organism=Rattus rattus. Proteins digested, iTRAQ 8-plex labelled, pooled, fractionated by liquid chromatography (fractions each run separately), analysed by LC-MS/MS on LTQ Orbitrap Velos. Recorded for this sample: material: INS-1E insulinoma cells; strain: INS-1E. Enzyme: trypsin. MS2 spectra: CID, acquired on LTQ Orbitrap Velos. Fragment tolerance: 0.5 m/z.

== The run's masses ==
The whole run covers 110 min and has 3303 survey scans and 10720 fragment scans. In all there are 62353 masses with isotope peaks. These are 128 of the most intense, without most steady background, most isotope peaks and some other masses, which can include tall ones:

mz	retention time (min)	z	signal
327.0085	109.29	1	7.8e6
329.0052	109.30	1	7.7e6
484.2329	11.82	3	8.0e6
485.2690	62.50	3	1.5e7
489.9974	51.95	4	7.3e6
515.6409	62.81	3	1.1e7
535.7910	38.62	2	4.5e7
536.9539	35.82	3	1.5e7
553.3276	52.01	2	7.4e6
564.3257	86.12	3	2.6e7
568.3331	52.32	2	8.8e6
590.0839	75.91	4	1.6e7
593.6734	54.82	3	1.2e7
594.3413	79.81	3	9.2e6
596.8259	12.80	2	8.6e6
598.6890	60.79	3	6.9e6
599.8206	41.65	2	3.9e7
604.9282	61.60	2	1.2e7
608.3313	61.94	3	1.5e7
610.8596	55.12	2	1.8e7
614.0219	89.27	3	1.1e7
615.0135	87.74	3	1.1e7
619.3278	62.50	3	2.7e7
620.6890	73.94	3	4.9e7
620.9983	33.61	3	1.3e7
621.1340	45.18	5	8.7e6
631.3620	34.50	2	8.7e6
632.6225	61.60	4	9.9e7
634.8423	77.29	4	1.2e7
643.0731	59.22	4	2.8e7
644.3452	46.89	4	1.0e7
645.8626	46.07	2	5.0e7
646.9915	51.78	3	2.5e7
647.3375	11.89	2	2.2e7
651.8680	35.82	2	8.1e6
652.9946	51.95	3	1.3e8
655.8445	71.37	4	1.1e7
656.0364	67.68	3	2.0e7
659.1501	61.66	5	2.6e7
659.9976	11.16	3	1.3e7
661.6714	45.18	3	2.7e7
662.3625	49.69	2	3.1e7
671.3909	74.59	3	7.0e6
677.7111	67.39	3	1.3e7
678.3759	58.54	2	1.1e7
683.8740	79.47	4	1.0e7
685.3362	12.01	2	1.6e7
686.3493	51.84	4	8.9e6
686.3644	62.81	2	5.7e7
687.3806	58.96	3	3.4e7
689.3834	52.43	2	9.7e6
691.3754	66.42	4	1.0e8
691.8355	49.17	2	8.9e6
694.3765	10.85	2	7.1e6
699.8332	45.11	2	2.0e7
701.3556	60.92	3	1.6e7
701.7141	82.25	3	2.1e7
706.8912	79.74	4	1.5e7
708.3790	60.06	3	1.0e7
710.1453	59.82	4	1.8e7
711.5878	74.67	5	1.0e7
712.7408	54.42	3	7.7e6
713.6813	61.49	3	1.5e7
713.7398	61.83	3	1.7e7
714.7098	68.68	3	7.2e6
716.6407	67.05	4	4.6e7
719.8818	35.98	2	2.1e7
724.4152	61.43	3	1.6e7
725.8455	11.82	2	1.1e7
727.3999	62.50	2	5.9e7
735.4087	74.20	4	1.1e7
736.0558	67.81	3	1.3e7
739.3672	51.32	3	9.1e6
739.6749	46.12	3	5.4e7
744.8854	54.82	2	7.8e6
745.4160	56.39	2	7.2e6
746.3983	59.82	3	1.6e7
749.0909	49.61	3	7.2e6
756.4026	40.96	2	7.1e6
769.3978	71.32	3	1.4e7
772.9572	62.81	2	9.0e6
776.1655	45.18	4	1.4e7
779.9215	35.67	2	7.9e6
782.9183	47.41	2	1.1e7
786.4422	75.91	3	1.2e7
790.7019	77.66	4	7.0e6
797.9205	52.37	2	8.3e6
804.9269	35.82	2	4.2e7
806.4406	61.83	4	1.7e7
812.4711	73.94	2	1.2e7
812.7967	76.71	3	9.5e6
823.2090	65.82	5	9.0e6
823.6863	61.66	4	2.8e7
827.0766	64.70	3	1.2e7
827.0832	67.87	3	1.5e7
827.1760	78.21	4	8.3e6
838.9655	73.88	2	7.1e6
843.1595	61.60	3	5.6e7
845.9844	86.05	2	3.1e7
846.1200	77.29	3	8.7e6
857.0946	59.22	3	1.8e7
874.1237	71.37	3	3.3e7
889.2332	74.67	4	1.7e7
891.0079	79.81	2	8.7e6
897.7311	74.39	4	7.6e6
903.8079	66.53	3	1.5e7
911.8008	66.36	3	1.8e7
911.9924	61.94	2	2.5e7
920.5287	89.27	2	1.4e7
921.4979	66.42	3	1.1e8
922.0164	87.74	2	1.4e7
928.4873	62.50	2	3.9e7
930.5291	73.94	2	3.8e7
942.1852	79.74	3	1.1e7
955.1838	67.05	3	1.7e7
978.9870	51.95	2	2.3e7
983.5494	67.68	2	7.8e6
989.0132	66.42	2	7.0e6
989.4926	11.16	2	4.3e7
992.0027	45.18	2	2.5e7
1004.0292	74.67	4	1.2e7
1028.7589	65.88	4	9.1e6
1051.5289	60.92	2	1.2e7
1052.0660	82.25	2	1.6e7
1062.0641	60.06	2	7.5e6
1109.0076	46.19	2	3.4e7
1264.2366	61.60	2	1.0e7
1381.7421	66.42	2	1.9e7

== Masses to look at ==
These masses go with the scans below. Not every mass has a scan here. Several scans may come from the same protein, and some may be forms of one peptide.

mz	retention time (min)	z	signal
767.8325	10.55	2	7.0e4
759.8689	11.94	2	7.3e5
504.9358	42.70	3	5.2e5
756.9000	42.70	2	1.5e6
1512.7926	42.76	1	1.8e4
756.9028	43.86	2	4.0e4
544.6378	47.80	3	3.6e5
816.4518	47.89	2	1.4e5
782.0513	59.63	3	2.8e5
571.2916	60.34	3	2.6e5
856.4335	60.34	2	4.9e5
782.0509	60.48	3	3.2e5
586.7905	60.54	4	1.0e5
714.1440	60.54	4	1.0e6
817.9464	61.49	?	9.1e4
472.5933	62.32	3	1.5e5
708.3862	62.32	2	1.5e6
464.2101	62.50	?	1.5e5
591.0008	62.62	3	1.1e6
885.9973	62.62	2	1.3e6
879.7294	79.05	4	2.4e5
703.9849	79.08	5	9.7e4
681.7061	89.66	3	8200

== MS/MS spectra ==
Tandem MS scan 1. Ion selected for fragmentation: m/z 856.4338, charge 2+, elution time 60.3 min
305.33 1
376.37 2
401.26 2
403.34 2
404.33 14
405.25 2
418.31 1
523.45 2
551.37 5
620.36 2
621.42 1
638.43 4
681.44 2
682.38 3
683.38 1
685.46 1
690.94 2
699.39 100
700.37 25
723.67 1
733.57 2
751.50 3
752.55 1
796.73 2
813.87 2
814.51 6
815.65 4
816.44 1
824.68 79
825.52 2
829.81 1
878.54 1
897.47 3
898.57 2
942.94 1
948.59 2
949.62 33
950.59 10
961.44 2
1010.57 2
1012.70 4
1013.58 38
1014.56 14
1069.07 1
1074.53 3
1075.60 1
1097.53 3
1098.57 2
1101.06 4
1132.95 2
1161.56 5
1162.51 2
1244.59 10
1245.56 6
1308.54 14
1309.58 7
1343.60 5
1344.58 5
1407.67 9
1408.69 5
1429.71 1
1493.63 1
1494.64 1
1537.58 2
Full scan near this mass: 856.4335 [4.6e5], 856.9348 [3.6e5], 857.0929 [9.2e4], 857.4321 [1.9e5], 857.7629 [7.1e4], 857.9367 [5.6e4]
Peak assignments: 401.26 y3, 699.39 y6, 814.51 y7, 961.44 y8, 1074.53 y9, 1161.56 y10, 1308.54 y11, 404.33 b1, 551.37 b2, 638.43 b3, 751.50 b4, 898.57 b5, 1013.58 b6, 682.38 y6-NH3, 620.36 b3-H2O, 733.57 b4-H2O, 376.37 a1, 523.45 a2, 405.25 b1 13C, 621.42 b3-H2O 13C, 683.38 y6-NH3 13C, 700.37 y6 13C, 752.55 b4 13C, 815.65 y7 13C, 1014.56 b6 13C, 1075.60 y9 13C, 1162.51 y10 13C, 1309.58 y11 13C
Top candidate: (itraq8)-VFSLM(ox)DPNSPER - firm
Source protein: Sad1 and UNC84 domain containing 1 (Get4, A0A8I6A965, Rattus norvegicus)

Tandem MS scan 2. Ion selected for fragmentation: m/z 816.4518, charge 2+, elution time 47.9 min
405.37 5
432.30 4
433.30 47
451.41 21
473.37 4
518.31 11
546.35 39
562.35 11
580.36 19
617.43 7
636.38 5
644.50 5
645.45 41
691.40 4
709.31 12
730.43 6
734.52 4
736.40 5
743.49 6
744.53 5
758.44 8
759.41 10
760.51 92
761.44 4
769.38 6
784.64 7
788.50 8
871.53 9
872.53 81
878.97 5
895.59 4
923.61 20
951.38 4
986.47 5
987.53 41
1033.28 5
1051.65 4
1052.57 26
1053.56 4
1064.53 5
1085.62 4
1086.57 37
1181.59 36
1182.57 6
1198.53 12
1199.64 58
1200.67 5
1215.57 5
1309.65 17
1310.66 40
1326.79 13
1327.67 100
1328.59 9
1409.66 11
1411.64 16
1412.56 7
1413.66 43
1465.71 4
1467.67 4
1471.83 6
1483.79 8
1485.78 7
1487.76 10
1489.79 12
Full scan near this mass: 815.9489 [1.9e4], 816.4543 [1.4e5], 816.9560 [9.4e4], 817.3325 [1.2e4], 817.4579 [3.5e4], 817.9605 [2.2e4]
Peak assignments: 451.41 y1, 580.36 y2, 709.31 y3, 872.53 y4, 987.53 y5, 1086.57 y6, 1199.64 y7, 433.30 b1, 546.35 b2, 645.45 b3, 760.51 b4, 923.61 b5, 1052.57 b6, 1181.59 b7, 562.35 y2-H2O, 691.40 y3-H2O, 743.49 b4-NH3, 405.37 a1, 518.31 a2, 617.43 a3, 895.59 a5, 761.44 b4 13C, 1053.56 b6 13C, 1200.67 y7 13C
Top candidate: (itraq8)-QLVDYEEK(itraq8) - good
Source protein: Vacuolar protein sorting-associated protein 53 homolog (Vps53, A6HGU5, Rattus norvegicus)

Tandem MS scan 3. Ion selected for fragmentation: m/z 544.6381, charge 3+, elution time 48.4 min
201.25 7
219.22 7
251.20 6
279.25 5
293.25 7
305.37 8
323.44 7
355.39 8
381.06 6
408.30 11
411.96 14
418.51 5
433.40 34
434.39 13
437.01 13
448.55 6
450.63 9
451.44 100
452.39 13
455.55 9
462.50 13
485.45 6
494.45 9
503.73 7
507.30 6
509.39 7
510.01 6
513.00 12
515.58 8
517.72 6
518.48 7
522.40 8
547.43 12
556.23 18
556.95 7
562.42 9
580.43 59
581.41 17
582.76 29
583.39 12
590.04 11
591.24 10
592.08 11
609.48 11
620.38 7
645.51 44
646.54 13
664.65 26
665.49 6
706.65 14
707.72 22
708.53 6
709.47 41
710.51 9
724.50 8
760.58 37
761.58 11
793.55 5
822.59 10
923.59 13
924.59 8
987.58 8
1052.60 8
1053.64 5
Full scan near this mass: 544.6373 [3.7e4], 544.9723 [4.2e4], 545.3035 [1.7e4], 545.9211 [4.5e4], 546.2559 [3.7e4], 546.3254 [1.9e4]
Same neutral mass as scan 2, in a different charge state. Shared peaks include scan 2's b3, b4, b5, b6, y1, y2, y3 and y5.
Peak assignments: 451.44 y1, 580.43 y2, 709.47 y3, 355.39 y3++, 437.01 y4++, 987.58 y5, 494.45 y5++, 645.51 b3, 760.58 b4, 923.59 b5, 462.50 b5++, 1052.60 b6, 562.42 y2-H2O, 485.45 y5-H2O++, 518.48 a2, 433.40 b1 or y1-H2O, 452.39 y1 13C, 581.41 y2 13C, 646.54 b3 13C, 710.51 y3 13C, 761.58 b4 13C, 924.59 b5 13C, 1053.64 b6 13C
Top candidate: (itraq8)-QLVDYEEK(itraq8) - firm
Source protein: Vacuolar protein sorting-associated protein 53 homolog (Vps53, A6HGU5, Rattus norvegicus)

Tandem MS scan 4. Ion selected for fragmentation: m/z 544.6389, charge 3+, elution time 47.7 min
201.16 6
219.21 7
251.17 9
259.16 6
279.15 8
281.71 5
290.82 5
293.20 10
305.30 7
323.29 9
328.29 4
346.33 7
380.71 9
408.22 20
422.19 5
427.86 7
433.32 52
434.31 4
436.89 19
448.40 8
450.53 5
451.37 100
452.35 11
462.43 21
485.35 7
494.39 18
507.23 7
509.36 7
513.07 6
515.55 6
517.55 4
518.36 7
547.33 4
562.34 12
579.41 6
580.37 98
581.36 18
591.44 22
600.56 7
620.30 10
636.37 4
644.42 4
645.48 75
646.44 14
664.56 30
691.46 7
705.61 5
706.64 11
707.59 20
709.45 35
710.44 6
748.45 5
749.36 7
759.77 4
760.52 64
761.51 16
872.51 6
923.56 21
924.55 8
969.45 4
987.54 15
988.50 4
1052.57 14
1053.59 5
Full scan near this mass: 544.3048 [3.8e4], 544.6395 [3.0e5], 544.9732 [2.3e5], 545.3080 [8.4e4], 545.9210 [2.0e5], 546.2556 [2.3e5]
Same precursor as scan 3. Recurring here: scan 3's b5++, b6, y1, y2, y3, y4++, y5 and y5++.
Peak assignments: 451.37 y1, 580.37 y2, 290.82 y2++, 709.45 y3, 872.51 y4, 436.89 y4++, 987.54 y5, 494.39 y5++, 600.56 y7++, 433.32 b1, 645.48 b3, 323.29 b3++, 760.52 b4, 380.71 b4++, 923.56 b5, 462.43 b5++, 1052.57 b6, 562.34 y2-H2O, 691.46 y3-H2O, 591.44 b7++ or y7-H2O++, 452.35 y1 13C, 581.36 y2 13C, 646.44 b3 13C, 710.44 y3 13C, 761.51 b4 13C, 924.55 b5 13C, 988.50 y5 13C, 1053.59 b6 13C
Top candidate: (itraq8)-QLVDYEEK(itraq8) - firm
Source protein: Vacuolar protein sorting-associated protein 53 homolog (Vps53, A6HGU5, Rattus norvegicus)

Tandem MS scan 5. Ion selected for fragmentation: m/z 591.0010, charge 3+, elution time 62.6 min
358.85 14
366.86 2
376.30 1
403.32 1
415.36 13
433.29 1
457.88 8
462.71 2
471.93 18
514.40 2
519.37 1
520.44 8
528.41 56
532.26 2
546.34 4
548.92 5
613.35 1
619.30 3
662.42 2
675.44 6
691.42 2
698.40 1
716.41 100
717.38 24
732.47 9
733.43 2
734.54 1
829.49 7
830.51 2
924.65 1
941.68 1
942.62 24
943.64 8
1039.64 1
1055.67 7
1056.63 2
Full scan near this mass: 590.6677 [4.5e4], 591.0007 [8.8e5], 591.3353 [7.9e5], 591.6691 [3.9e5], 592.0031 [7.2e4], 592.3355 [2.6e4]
Peak assignments: 619.30 y5, 716.41 y6, 358.85 y6++, 1039.64 y9, 520.44 y9++, 548.92 y10++, 376.30 b1, 546.34 b3, 675.44 b4, 732.47 b5, 1055.67 b8, 415.36 y7++ or b2-H2O, 471.93 y8++ or b7++, 528.41 b8++ or b3-H2O, 942.62 y8 or b7, 717.38 y6 13C, 733.43 b5 13C, 1056.63 b8 13C
Top candidate: (itraq8)-AGIEGPLLPSEVER - firm
Source protein: Protein SON (Son, F1MAQ7, Rattus norvegicus)

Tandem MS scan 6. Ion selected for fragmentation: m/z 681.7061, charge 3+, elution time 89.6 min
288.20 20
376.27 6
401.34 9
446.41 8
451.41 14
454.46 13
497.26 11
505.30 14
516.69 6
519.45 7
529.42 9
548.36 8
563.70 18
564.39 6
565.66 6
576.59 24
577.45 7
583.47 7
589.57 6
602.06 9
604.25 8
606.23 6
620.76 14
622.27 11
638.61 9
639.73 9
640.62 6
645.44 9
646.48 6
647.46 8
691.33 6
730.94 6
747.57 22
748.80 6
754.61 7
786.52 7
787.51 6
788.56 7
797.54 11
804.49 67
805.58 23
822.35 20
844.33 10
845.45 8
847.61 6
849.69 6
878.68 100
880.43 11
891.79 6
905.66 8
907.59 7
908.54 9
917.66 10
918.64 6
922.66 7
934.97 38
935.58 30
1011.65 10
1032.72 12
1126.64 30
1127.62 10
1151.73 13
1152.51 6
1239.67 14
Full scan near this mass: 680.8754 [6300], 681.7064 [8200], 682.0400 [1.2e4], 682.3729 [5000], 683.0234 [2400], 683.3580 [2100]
Peak assignments: 288.20 y2, 401.34 y3, 529.42 y4, 747.57 y5, 804.49 y6, 917.66 y7, 1032.72 y8, 505.30 b2, 797.54 b4, 1011.65 b6, 1126.64 b7, 563.70 b7++, 1239.67 b8, 620.76 b8++, 822.35 b11++, 878.68 b12++, 934.97 b13++, 786.52 y6-H2O, 880.43 b5-H2O, 805.58 y6 13C, 918.64 y7 13C, 1127.62 b7 13C
Top candidate: (itraq8)-TVYETLDIGW(diox)QLLR - good
Source protein: V-type proton ATPase subunit B, brain isoform (Atp6v1b2, P62815, Rattus norvegicus)

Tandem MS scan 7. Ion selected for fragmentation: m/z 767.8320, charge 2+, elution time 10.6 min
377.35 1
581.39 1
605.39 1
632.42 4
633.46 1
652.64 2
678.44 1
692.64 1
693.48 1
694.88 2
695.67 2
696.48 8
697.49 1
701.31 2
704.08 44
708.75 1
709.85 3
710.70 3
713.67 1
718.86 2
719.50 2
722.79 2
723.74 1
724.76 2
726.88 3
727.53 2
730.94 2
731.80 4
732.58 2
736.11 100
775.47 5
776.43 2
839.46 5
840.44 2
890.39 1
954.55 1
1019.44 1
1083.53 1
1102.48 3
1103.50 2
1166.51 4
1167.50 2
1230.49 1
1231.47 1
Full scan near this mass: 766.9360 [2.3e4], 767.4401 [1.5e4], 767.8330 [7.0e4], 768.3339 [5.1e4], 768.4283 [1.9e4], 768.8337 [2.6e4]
Peak assignments: 839.46 y8, 696.48 b3, 697.49 b3 13C, 840.44 y8 13C
Top candidate: (itraq8)-M(ox)EDSM(ox)GGC(cam)GVR - good
Source protein: Intracellular hyaluronan-binding protein 4 (Habp4, A1L1K8, Rattus norvegicus)

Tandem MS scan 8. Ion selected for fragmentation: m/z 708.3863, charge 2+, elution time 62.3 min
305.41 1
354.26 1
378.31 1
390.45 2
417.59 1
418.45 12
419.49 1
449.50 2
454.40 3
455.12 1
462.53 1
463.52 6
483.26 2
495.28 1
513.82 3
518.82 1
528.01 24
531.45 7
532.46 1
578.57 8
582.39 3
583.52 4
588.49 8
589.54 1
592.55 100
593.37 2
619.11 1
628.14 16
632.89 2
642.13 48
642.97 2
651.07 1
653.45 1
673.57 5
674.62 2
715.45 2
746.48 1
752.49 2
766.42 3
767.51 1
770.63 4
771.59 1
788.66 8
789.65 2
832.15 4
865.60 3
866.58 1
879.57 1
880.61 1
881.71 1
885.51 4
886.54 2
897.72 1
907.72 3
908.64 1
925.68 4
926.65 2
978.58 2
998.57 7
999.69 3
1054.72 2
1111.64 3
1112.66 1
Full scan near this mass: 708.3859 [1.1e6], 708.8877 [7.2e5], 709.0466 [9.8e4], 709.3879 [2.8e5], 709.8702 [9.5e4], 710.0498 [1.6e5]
Peak assignments: 885.51 y8, 998.57 y9, 418.45 b1, 531.45 b2, 588.49 b3, 788.66 b5, 925.68 b6, 1054.72 b7, 528.01 b7++, 592.55 b8++, 642.13 b9++, 770.63 b5-H2O, 907.72 b6-H2O, 673.57 a4, 419.49 b1 13C, 532.46 b2 13C, 589.54 b3 13C, 771.59 b5-H2O 13C, 789.65 b5 13C, 886.54 y8 13C, 908.64 b6-H2O 13C, 926.65 b6 13C, 999.69 y9 13C
Top candidate: (itraq8)-ILGLSHEEVD - firm
Source protein: Apoptosis facilitator Bcl-2-like protein 14 (Bcl2l14, Q6AYK4, Rattus norvegicus)

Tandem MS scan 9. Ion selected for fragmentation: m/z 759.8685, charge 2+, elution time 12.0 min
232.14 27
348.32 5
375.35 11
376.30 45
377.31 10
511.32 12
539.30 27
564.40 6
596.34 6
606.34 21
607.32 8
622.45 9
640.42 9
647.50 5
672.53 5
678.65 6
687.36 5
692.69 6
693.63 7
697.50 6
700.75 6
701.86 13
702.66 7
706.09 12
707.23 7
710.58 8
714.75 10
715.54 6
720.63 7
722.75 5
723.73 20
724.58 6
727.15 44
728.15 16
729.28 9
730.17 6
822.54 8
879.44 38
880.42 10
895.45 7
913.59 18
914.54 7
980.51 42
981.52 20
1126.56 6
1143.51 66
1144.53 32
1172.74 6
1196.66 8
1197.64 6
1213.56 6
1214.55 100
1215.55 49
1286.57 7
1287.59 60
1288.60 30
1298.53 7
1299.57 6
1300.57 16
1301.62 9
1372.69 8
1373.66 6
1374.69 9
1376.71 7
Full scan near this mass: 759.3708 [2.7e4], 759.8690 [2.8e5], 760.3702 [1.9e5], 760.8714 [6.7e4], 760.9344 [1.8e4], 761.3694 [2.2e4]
Peak assignments: 232.14 y2, 606.34 y6, 822.54 y8, 879.44 y9, 980.51 y10, 1143.51 y11, 376.30 b1, 539.30 b2, 640.42 b3, 697.50 b4, 913.59 b6, 1172.74 b9, 1287.59 b10, 1126.56 y11-NH3, 622.45 b3-H2O, 895.45 b6-H2O, 348.32 a1, 511.32 a2, 377.31 b1 13C, 607.32 y6 13C, 880.42 y9 13C, 914.54 b6 13C, 981.52 y10 13C, 1144.53 y11 13C, 1288.60 b10 13C
Top candidate: (itraq8)-AYTGSESTADGR - firm
Source protein: Uncharacterized protein KIAA0930 homolog (Q4G008, Rattus norvegicus)

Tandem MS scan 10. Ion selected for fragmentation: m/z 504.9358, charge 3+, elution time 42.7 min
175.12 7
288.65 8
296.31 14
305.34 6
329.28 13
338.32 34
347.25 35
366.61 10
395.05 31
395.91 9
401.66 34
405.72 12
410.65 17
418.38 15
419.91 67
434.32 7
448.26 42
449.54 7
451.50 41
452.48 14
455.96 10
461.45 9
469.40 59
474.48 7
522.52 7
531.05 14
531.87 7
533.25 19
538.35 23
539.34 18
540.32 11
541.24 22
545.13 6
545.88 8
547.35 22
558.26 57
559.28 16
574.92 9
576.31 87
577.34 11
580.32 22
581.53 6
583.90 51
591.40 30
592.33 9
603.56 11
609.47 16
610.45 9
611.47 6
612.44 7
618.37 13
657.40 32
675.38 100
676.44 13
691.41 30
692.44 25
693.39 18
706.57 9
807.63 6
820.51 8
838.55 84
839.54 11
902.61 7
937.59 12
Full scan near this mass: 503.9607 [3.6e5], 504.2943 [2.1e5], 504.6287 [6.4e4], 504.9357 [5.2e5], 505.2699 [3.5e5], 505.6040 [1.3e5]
Peak assignments: 175.12 y1, 347.25 y3, 448.26 y4, 576.31 y5, 288.65 y5++, 675.38 y6, 338.32 y6++, 418.38 b1, 547.35 b2, 618.37 b3, 838.55 b5, 937.59 b6, 469.40 b6++, 533.25 b7++, 583.90 b8++, 612.44 b9++, 657.40 b4-H2O, 574.92 b8-H2O++, 603.56 b9-H2O++, 419.91 y7++ or b5++, 577.34 y5 13C, 676.44 y6 13C, 839.54 b5 13C
Top candidate: (itraq8)-IEAGYVQTGDR - firm
Source protein: HBS1-like protein (Hbs1l, Q6AXM7, Rattus norvegicus)

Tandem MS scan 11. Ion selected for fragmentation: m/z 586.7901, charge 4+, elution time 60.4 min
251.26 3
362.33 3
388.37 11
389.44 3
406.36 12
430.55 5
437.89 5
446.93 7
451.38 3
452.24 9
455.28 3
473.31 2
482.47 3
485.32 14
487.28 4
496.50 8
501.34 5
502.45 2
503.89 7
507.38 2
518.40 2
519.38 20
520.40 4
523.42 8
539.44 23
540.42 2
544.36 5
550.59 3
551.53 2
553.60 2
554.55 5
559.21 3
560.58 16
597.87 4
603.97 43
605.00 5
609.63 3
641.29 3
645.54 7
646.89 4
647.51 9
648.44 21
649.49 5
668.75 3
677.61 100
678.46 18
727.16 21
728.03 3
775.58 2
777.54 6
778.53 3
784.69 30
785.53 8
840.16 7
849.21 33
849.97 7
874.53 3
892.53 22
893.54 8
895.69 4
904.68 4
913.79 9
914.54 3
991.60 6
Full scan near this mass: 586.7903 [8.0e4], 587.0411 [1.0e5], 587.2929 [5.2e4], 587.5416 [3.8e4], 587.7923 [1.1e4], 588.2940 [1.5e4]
Peak assignments: 503.89 y8++, 539.44 y9++, 603.97 y10++, 677.61 y11++, 452.24 y11+++, 727.16 y12++, 485.32 y12+++, 784.69 y13++, 849.21 y14++, 913.79 y15++, 406.36 b1, 519.38 b2, 648.44 b3, 777.54 b4, 991.60 b6, 501.34 b2-H2O, 874.53 b5-H2O, 892.53 b5 or b13++, 520.40 b2 13C, 649.49 b3 13C, 778.53 b4 13C
Top candidate: (itraq8)-TLEEDVM(ox)EAM(ox)GIQETRR - firm
Source protein: Large ribosomal subunit protein uL24m (Mrpl24, Q66H47, Rattus norvegicus)

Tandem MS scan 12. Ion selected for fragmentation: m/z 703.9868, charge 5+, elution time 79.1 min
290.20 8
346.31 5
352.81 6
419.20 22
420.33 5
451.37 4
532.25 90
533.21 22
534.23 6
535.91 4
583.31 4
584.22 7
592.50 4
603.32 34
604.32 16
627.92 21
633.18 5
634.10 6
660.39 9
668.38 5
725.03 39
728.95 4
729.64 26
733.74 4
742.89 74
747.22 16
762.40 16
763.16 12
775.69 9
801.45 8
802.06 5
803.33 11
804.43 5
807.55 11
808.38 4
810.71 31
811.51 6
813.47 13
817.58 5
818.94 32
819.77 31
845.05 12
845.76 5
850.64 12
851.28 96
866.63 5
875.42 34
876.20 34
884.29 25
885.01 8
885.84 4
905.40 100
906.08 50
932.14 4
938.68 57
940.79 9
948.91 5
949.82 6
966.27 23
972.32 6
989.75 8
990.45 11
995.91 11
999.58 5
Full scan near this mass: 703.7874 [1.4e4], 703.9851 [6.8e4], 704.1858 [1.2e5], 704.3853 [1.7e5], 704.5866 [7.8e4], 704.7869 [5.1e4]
Peak assignments: 290.20 y2, 419.20 y3, 532.25 y4, 603.32 y5, 352.81 y6++, 803.33 y7, 810.71 y14++, 884.29 y15++, 940.79 y16++, 535.91 b3++, 592.50 b4++, 627.92 b5++, 818.94 b9++, 813.47 b16+++, 905.40 b18+++, 995.91 b21+++, 801.45 y14-H2O++, 762.40 b8++ or y13++, 533.21 y4 13C, 604.32 y5 13C, 804.43 y7 13C
Top candidate: (itraq8)-DK(itraq8)W(diox)LAPDGLIFPDRATLYVTAIEDR - good
Source protein: Protein arginine N-methyltransferase 1 (Prmt1, Q63009, Rattus norvegicus)

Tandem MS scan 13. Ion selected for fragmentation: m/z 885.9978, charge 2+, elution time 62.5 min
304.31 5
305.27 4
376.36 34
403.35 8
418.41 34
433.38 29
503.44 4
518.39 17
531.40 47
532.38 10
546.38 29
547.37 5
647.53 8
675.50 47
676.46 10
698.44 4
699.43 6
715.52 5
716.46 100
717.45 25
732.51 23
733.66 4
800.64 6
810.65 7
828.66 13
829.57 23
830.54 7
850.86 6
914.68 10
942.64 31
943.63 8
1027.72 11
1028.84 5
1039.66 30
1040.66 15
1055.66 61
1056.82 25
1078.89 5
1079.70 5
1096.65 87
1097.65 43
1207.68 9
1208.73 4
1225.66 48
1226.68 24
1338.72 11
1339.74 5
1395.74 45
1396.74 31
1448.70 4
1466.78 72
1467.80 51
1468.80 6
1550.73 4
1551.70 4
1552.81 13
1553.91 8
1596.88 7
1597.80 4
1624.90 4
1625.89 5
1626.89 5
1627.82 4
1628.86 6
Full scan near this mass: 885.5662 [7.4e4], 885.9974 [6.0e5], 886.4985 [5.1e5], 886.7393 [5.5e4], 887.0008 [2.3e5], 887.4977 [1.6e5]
The same neutral mass as scan 5, in a different charge state and at about the same time. The peaks in common include that scan's b1, b3, b4, b5, b8, y6 and y9.
Peak assignments: 304.31 y2, 403.35 y3, 532.38 y4, 716.46 y6, 942.64 y8, 1039.66 y9, 1096.65 y10, 1225.66 y11, 1338.72 y12, 1395.74 y13, 376.36 b1, 433.38 b2, 546.38 b3, 675.50 b4, 732.51 b5, 1055.66 b8, 1596.88 b13, 699.43 y6-NH3, 1207.68 y11-H2O, 715.52 b5-NH3, 518.39 a3, 647.53 a4, 914.68 a7, 1027.72 a8, 829.57 b6 or y7, 547.37 b3 13C, 676.46 b4 13C, 717.45 y6 13C, 733.66 b5 13C, 943.63 y8 13C, 1040.66 y9 13C, 1056.82 b8 13C, 1097.65 y10 13C, 1226.68 y11 13C, 1339.74 y12 13C, 1396.74 y13 13C, 1597.80 b13 13C
Top candidate: (itraq8)-AGIEGPLLPSEVER - firm
Source protein: Protein SON (Son, F1MAQ7, Rattus norvegicus)

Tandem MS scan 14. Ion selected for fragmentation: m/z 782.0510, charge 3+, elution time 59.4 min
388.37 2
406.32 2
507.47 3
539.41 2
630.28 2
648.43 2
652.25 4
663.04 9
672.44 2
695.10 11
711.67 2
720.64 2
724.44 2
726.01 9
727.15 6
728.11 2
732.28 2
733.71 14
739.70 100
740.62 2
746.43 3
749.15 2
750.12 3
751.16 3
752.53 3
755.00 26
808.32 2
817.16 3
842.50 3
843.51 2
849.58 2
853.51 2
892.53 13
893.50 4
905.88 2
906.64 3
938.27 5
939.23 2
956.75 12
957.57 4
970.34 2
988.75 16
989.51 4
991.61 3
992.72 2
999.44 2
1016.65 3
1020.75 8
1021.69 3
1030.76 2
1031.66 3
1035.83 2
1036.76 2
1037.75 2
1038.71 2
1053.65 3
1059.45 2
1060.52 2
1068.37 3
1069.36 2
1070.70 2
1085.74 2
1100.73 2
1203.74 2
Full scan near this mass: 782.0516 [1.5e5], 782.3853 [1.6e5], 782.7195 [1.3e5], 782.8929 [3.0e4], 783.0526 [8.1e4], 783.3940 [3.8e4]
The same neutral mass as scan 11, in a different charge state. Shared peaks include that scan's b1, b6 and y9++.
Peak assignments: 539.41 y9++, 406.32 b1, 991.61 b6, 956.75 b14++, 842.50 y7-NH3, 892.53 b5 or b13++, 843.51 y7-NH3 13C, 992.72 b6 13C
Top candidate: (itraq8)-TLEEDVM(ox)EAM(ox)GIQETRR - good
Source protein: Large ribosomal subunit protein uL24m (Mrpl24, Q66H47, Rattus norvegicus)

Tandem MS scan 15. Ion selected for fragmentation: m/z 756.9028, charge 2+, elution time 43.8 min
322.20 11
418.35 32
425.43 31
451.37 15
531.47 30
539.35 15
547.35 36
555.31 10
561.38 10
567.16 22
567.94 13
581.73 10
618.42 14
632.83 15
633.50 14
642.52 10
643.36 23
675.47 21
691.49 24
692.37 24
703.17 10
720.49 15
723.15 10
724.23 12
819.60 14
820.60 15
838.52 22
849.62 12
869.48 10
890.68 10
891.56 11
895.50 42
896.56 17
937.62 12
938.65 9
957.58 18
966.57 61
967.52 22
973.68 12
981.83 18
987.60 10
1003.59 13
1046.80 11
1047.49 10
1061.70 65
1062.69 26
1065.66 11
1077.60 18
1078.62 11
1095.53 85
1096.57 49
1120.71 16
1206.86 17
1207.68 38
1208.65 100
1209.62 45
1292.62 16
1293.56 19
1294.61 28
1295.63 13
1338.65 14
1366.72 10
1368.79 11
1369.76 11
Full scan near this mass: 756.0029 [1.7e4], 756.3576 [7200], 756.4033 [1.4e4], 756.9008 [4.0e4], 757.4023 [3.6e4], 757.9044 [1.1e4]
Same neutral mass as scan 10, in a different charge state. Shared peaks include that scan's b1, b2, b3 and b6.
Peak assignments: 895.50 y8, 966.57 y9, 1095.53 y10, 418.35 b1, 547.35 b2, 618.42 b3, 937.62 b6, 1065.66 b7, 1338.65 b10, 1077.60 y10-H2O, 675.47 b4 or y6, 838.52 y7 or b5, 896.56 y8 13C, 967.52 y9 13C, 1078.62 y10-H2O 13C, 1096.57 y10 13C
Top candidate: (itraq8)-IEAGYVQTGDR - firm
Source protein: HBS1-like protein (Hbs1l, Q6AXM7, Rattus norvegicus)

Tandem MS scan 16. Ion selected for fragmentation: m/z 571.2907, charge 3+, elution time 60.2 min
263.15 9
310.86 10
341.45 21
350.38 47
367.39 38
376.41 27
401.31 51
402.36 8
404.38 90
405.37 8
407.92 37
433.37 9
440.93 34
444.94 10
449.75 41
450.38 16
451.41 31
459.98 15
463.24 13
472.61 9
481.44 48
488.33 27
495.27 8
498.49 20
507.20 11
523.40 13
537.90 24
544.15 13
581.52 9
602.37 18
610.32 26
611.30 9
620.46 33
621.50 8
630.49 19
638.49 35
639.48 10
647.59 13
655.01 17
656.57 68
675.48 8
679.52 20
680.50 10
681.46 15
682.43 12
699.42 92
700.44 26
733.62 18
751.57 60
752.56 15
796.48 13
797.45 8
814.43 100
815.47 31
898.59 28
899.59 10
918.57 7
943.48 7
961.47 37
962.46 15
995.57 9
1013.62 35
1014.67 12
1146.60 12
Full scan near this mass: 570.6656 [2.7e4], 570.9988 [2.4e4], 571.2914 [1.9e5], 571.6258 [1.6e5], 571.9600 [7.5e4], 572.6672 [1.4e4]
Same neutral mass as scan 1, at another charge and at about the same time. Recurring here: scan 1's b3, b4, b5, b6, y3, y6, y7 and y8.
Peak assignments: 401.31 y3, 488.33 y4, 602.37 y5, 699.42 y6, 350.38 y6++, 814.43 y7, 407.92 y7++, 961.47 y8, 481.44 y8++, 537.90 y9++, 581.52 y10++, 655.01 y11++, 404.38 b1, 638.49 b3, 751.57 b4, 898.59 b5, 1013.62 b6, 656.57 b9++, 341.45 y6-H2O++, 796.48 y7-H2O, 943.48 y8-H2O, 620.46 b3-H2O, 733.62 b4-H2O, 995.57 b6-H2O, 498.49 b6-H2O++, 647.59 b9-H2O++, 376.41 a1, 523.40 a2, 402.36 y3 13C, 405.37 b1 13C, 621.50 b3-H2O 13C, 639.48 b3 13C, 700.44 y6 13C, 752.56 b4 13C, 797.45 y7-H2O 13C, 815.47 y7 13C, 899.59 b5 13C, 962.46 y8 13C, 1014.67 b6 13C
Top candidate: (itraq8)-VFSLM(ox)DPNSPER - firm
Source protein: Sad1 and UNC84 domain containing 1 (Get4, A0A8I6A965, Rattus norvegicus)

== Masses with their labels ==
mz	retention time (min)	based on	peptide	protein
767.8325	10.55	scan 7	(itraq8)-M(ox)EDSM(ox)GGC(cam)GVR	Habp4
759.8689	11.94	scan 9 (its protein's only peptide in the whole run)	(itraq8)-AYTGSESTADGR	Uncharacterized protein KIAA0930 homolog (Q4G008) (rests on one peptide)
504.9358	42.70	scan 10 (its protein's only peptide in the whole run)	(itraq8)-IEAGYVQTGDR	Hbs1l (rests on one peptide)
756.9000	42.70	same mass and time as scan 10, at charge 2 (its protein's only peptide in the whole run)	(itraq8)-IEAGYVQTGDR	Hbs1l (rests on one peptide)
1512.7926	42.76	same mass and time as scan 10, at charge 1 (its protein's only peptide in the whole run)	(itraq8)-IEAGYVQTGDR	Hbs1l (rests on one peptide)
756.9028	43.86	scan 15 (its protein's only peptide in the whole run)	(itraq8)-IEAGYVQTGDR	Hbs1l (rests on one peptide)
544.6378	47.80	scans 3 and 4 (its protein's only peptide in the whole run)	(itraq8)-QLVDYEEK(itraq8)	Vps53 (rests on one peptide)
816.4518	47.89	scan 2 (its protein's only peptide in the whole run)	(itraq8)-QLVDYEEK(itraq8)	Vps53 (rests on one peptide)
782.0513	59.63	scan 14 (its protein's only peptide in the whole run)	(itraq8)-TLEEDVM(ox)EAM(ox)GIQETRR	Mrpl24 (rests on one peptide)
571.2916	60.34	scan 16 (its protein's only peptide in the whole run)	(itraq8)-VFSLM(ox)DPNSPER	Get4 (rests on one peptide)
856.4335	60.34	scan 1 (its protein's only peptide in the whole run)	(itraq8)-VFSLM(ox)DPNSPER	Get4 (rests on one peptide)
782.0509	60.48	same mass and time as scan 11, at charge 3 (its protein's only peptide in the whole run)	(itraq8)-TLEEDVM(ox)EAM(ox)GIQETRR	Mrpl24 (rests on one peptide)
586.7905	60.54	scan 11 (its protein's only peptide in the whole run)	(itraq8)-TLEEDVM(ox)EAM(ox)GIQETRR	Mrpl24 (rests on one peptide)
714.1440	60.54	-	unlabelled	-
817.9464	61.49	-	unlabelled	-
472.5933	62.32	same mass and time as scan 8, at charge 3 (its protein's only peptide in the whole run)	(itraq8)-ILGLSHEEVD	Bcl2l14 (rests on one peptide)
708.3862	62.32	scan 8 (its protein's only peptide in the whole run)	(itraq8)-ILGLSHEEVD	Bcl2l14 (rests on one peptide)
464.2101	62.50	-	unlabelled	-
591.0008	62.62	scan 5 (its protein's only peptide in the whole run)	(itraq8)-AGIEGPLLPSEVER	Son (rests on one peptide)
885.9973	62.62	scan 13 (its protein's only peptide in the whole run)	(itraq8)-AGIEGPLLPSEVER	Son (rests on one peptide)
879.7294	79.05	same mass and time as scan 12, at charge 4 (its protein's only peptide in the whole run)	(itraq8)-DK(itraq8)W(diox)LAPDGLIFPDRATLYVTAIEDR	Prmt1 (rests on one peptide)
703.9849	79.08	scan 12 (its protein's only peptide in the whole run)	(itraq8)-DK(itraq8)W(diox)LAPDGLIFPDRATLYVTAIEDR	Prmt1 (rests on one peptide)
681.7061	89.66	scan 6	(itraq8)-TVYETLDIGW(diox)QLLR	Atp6v1b2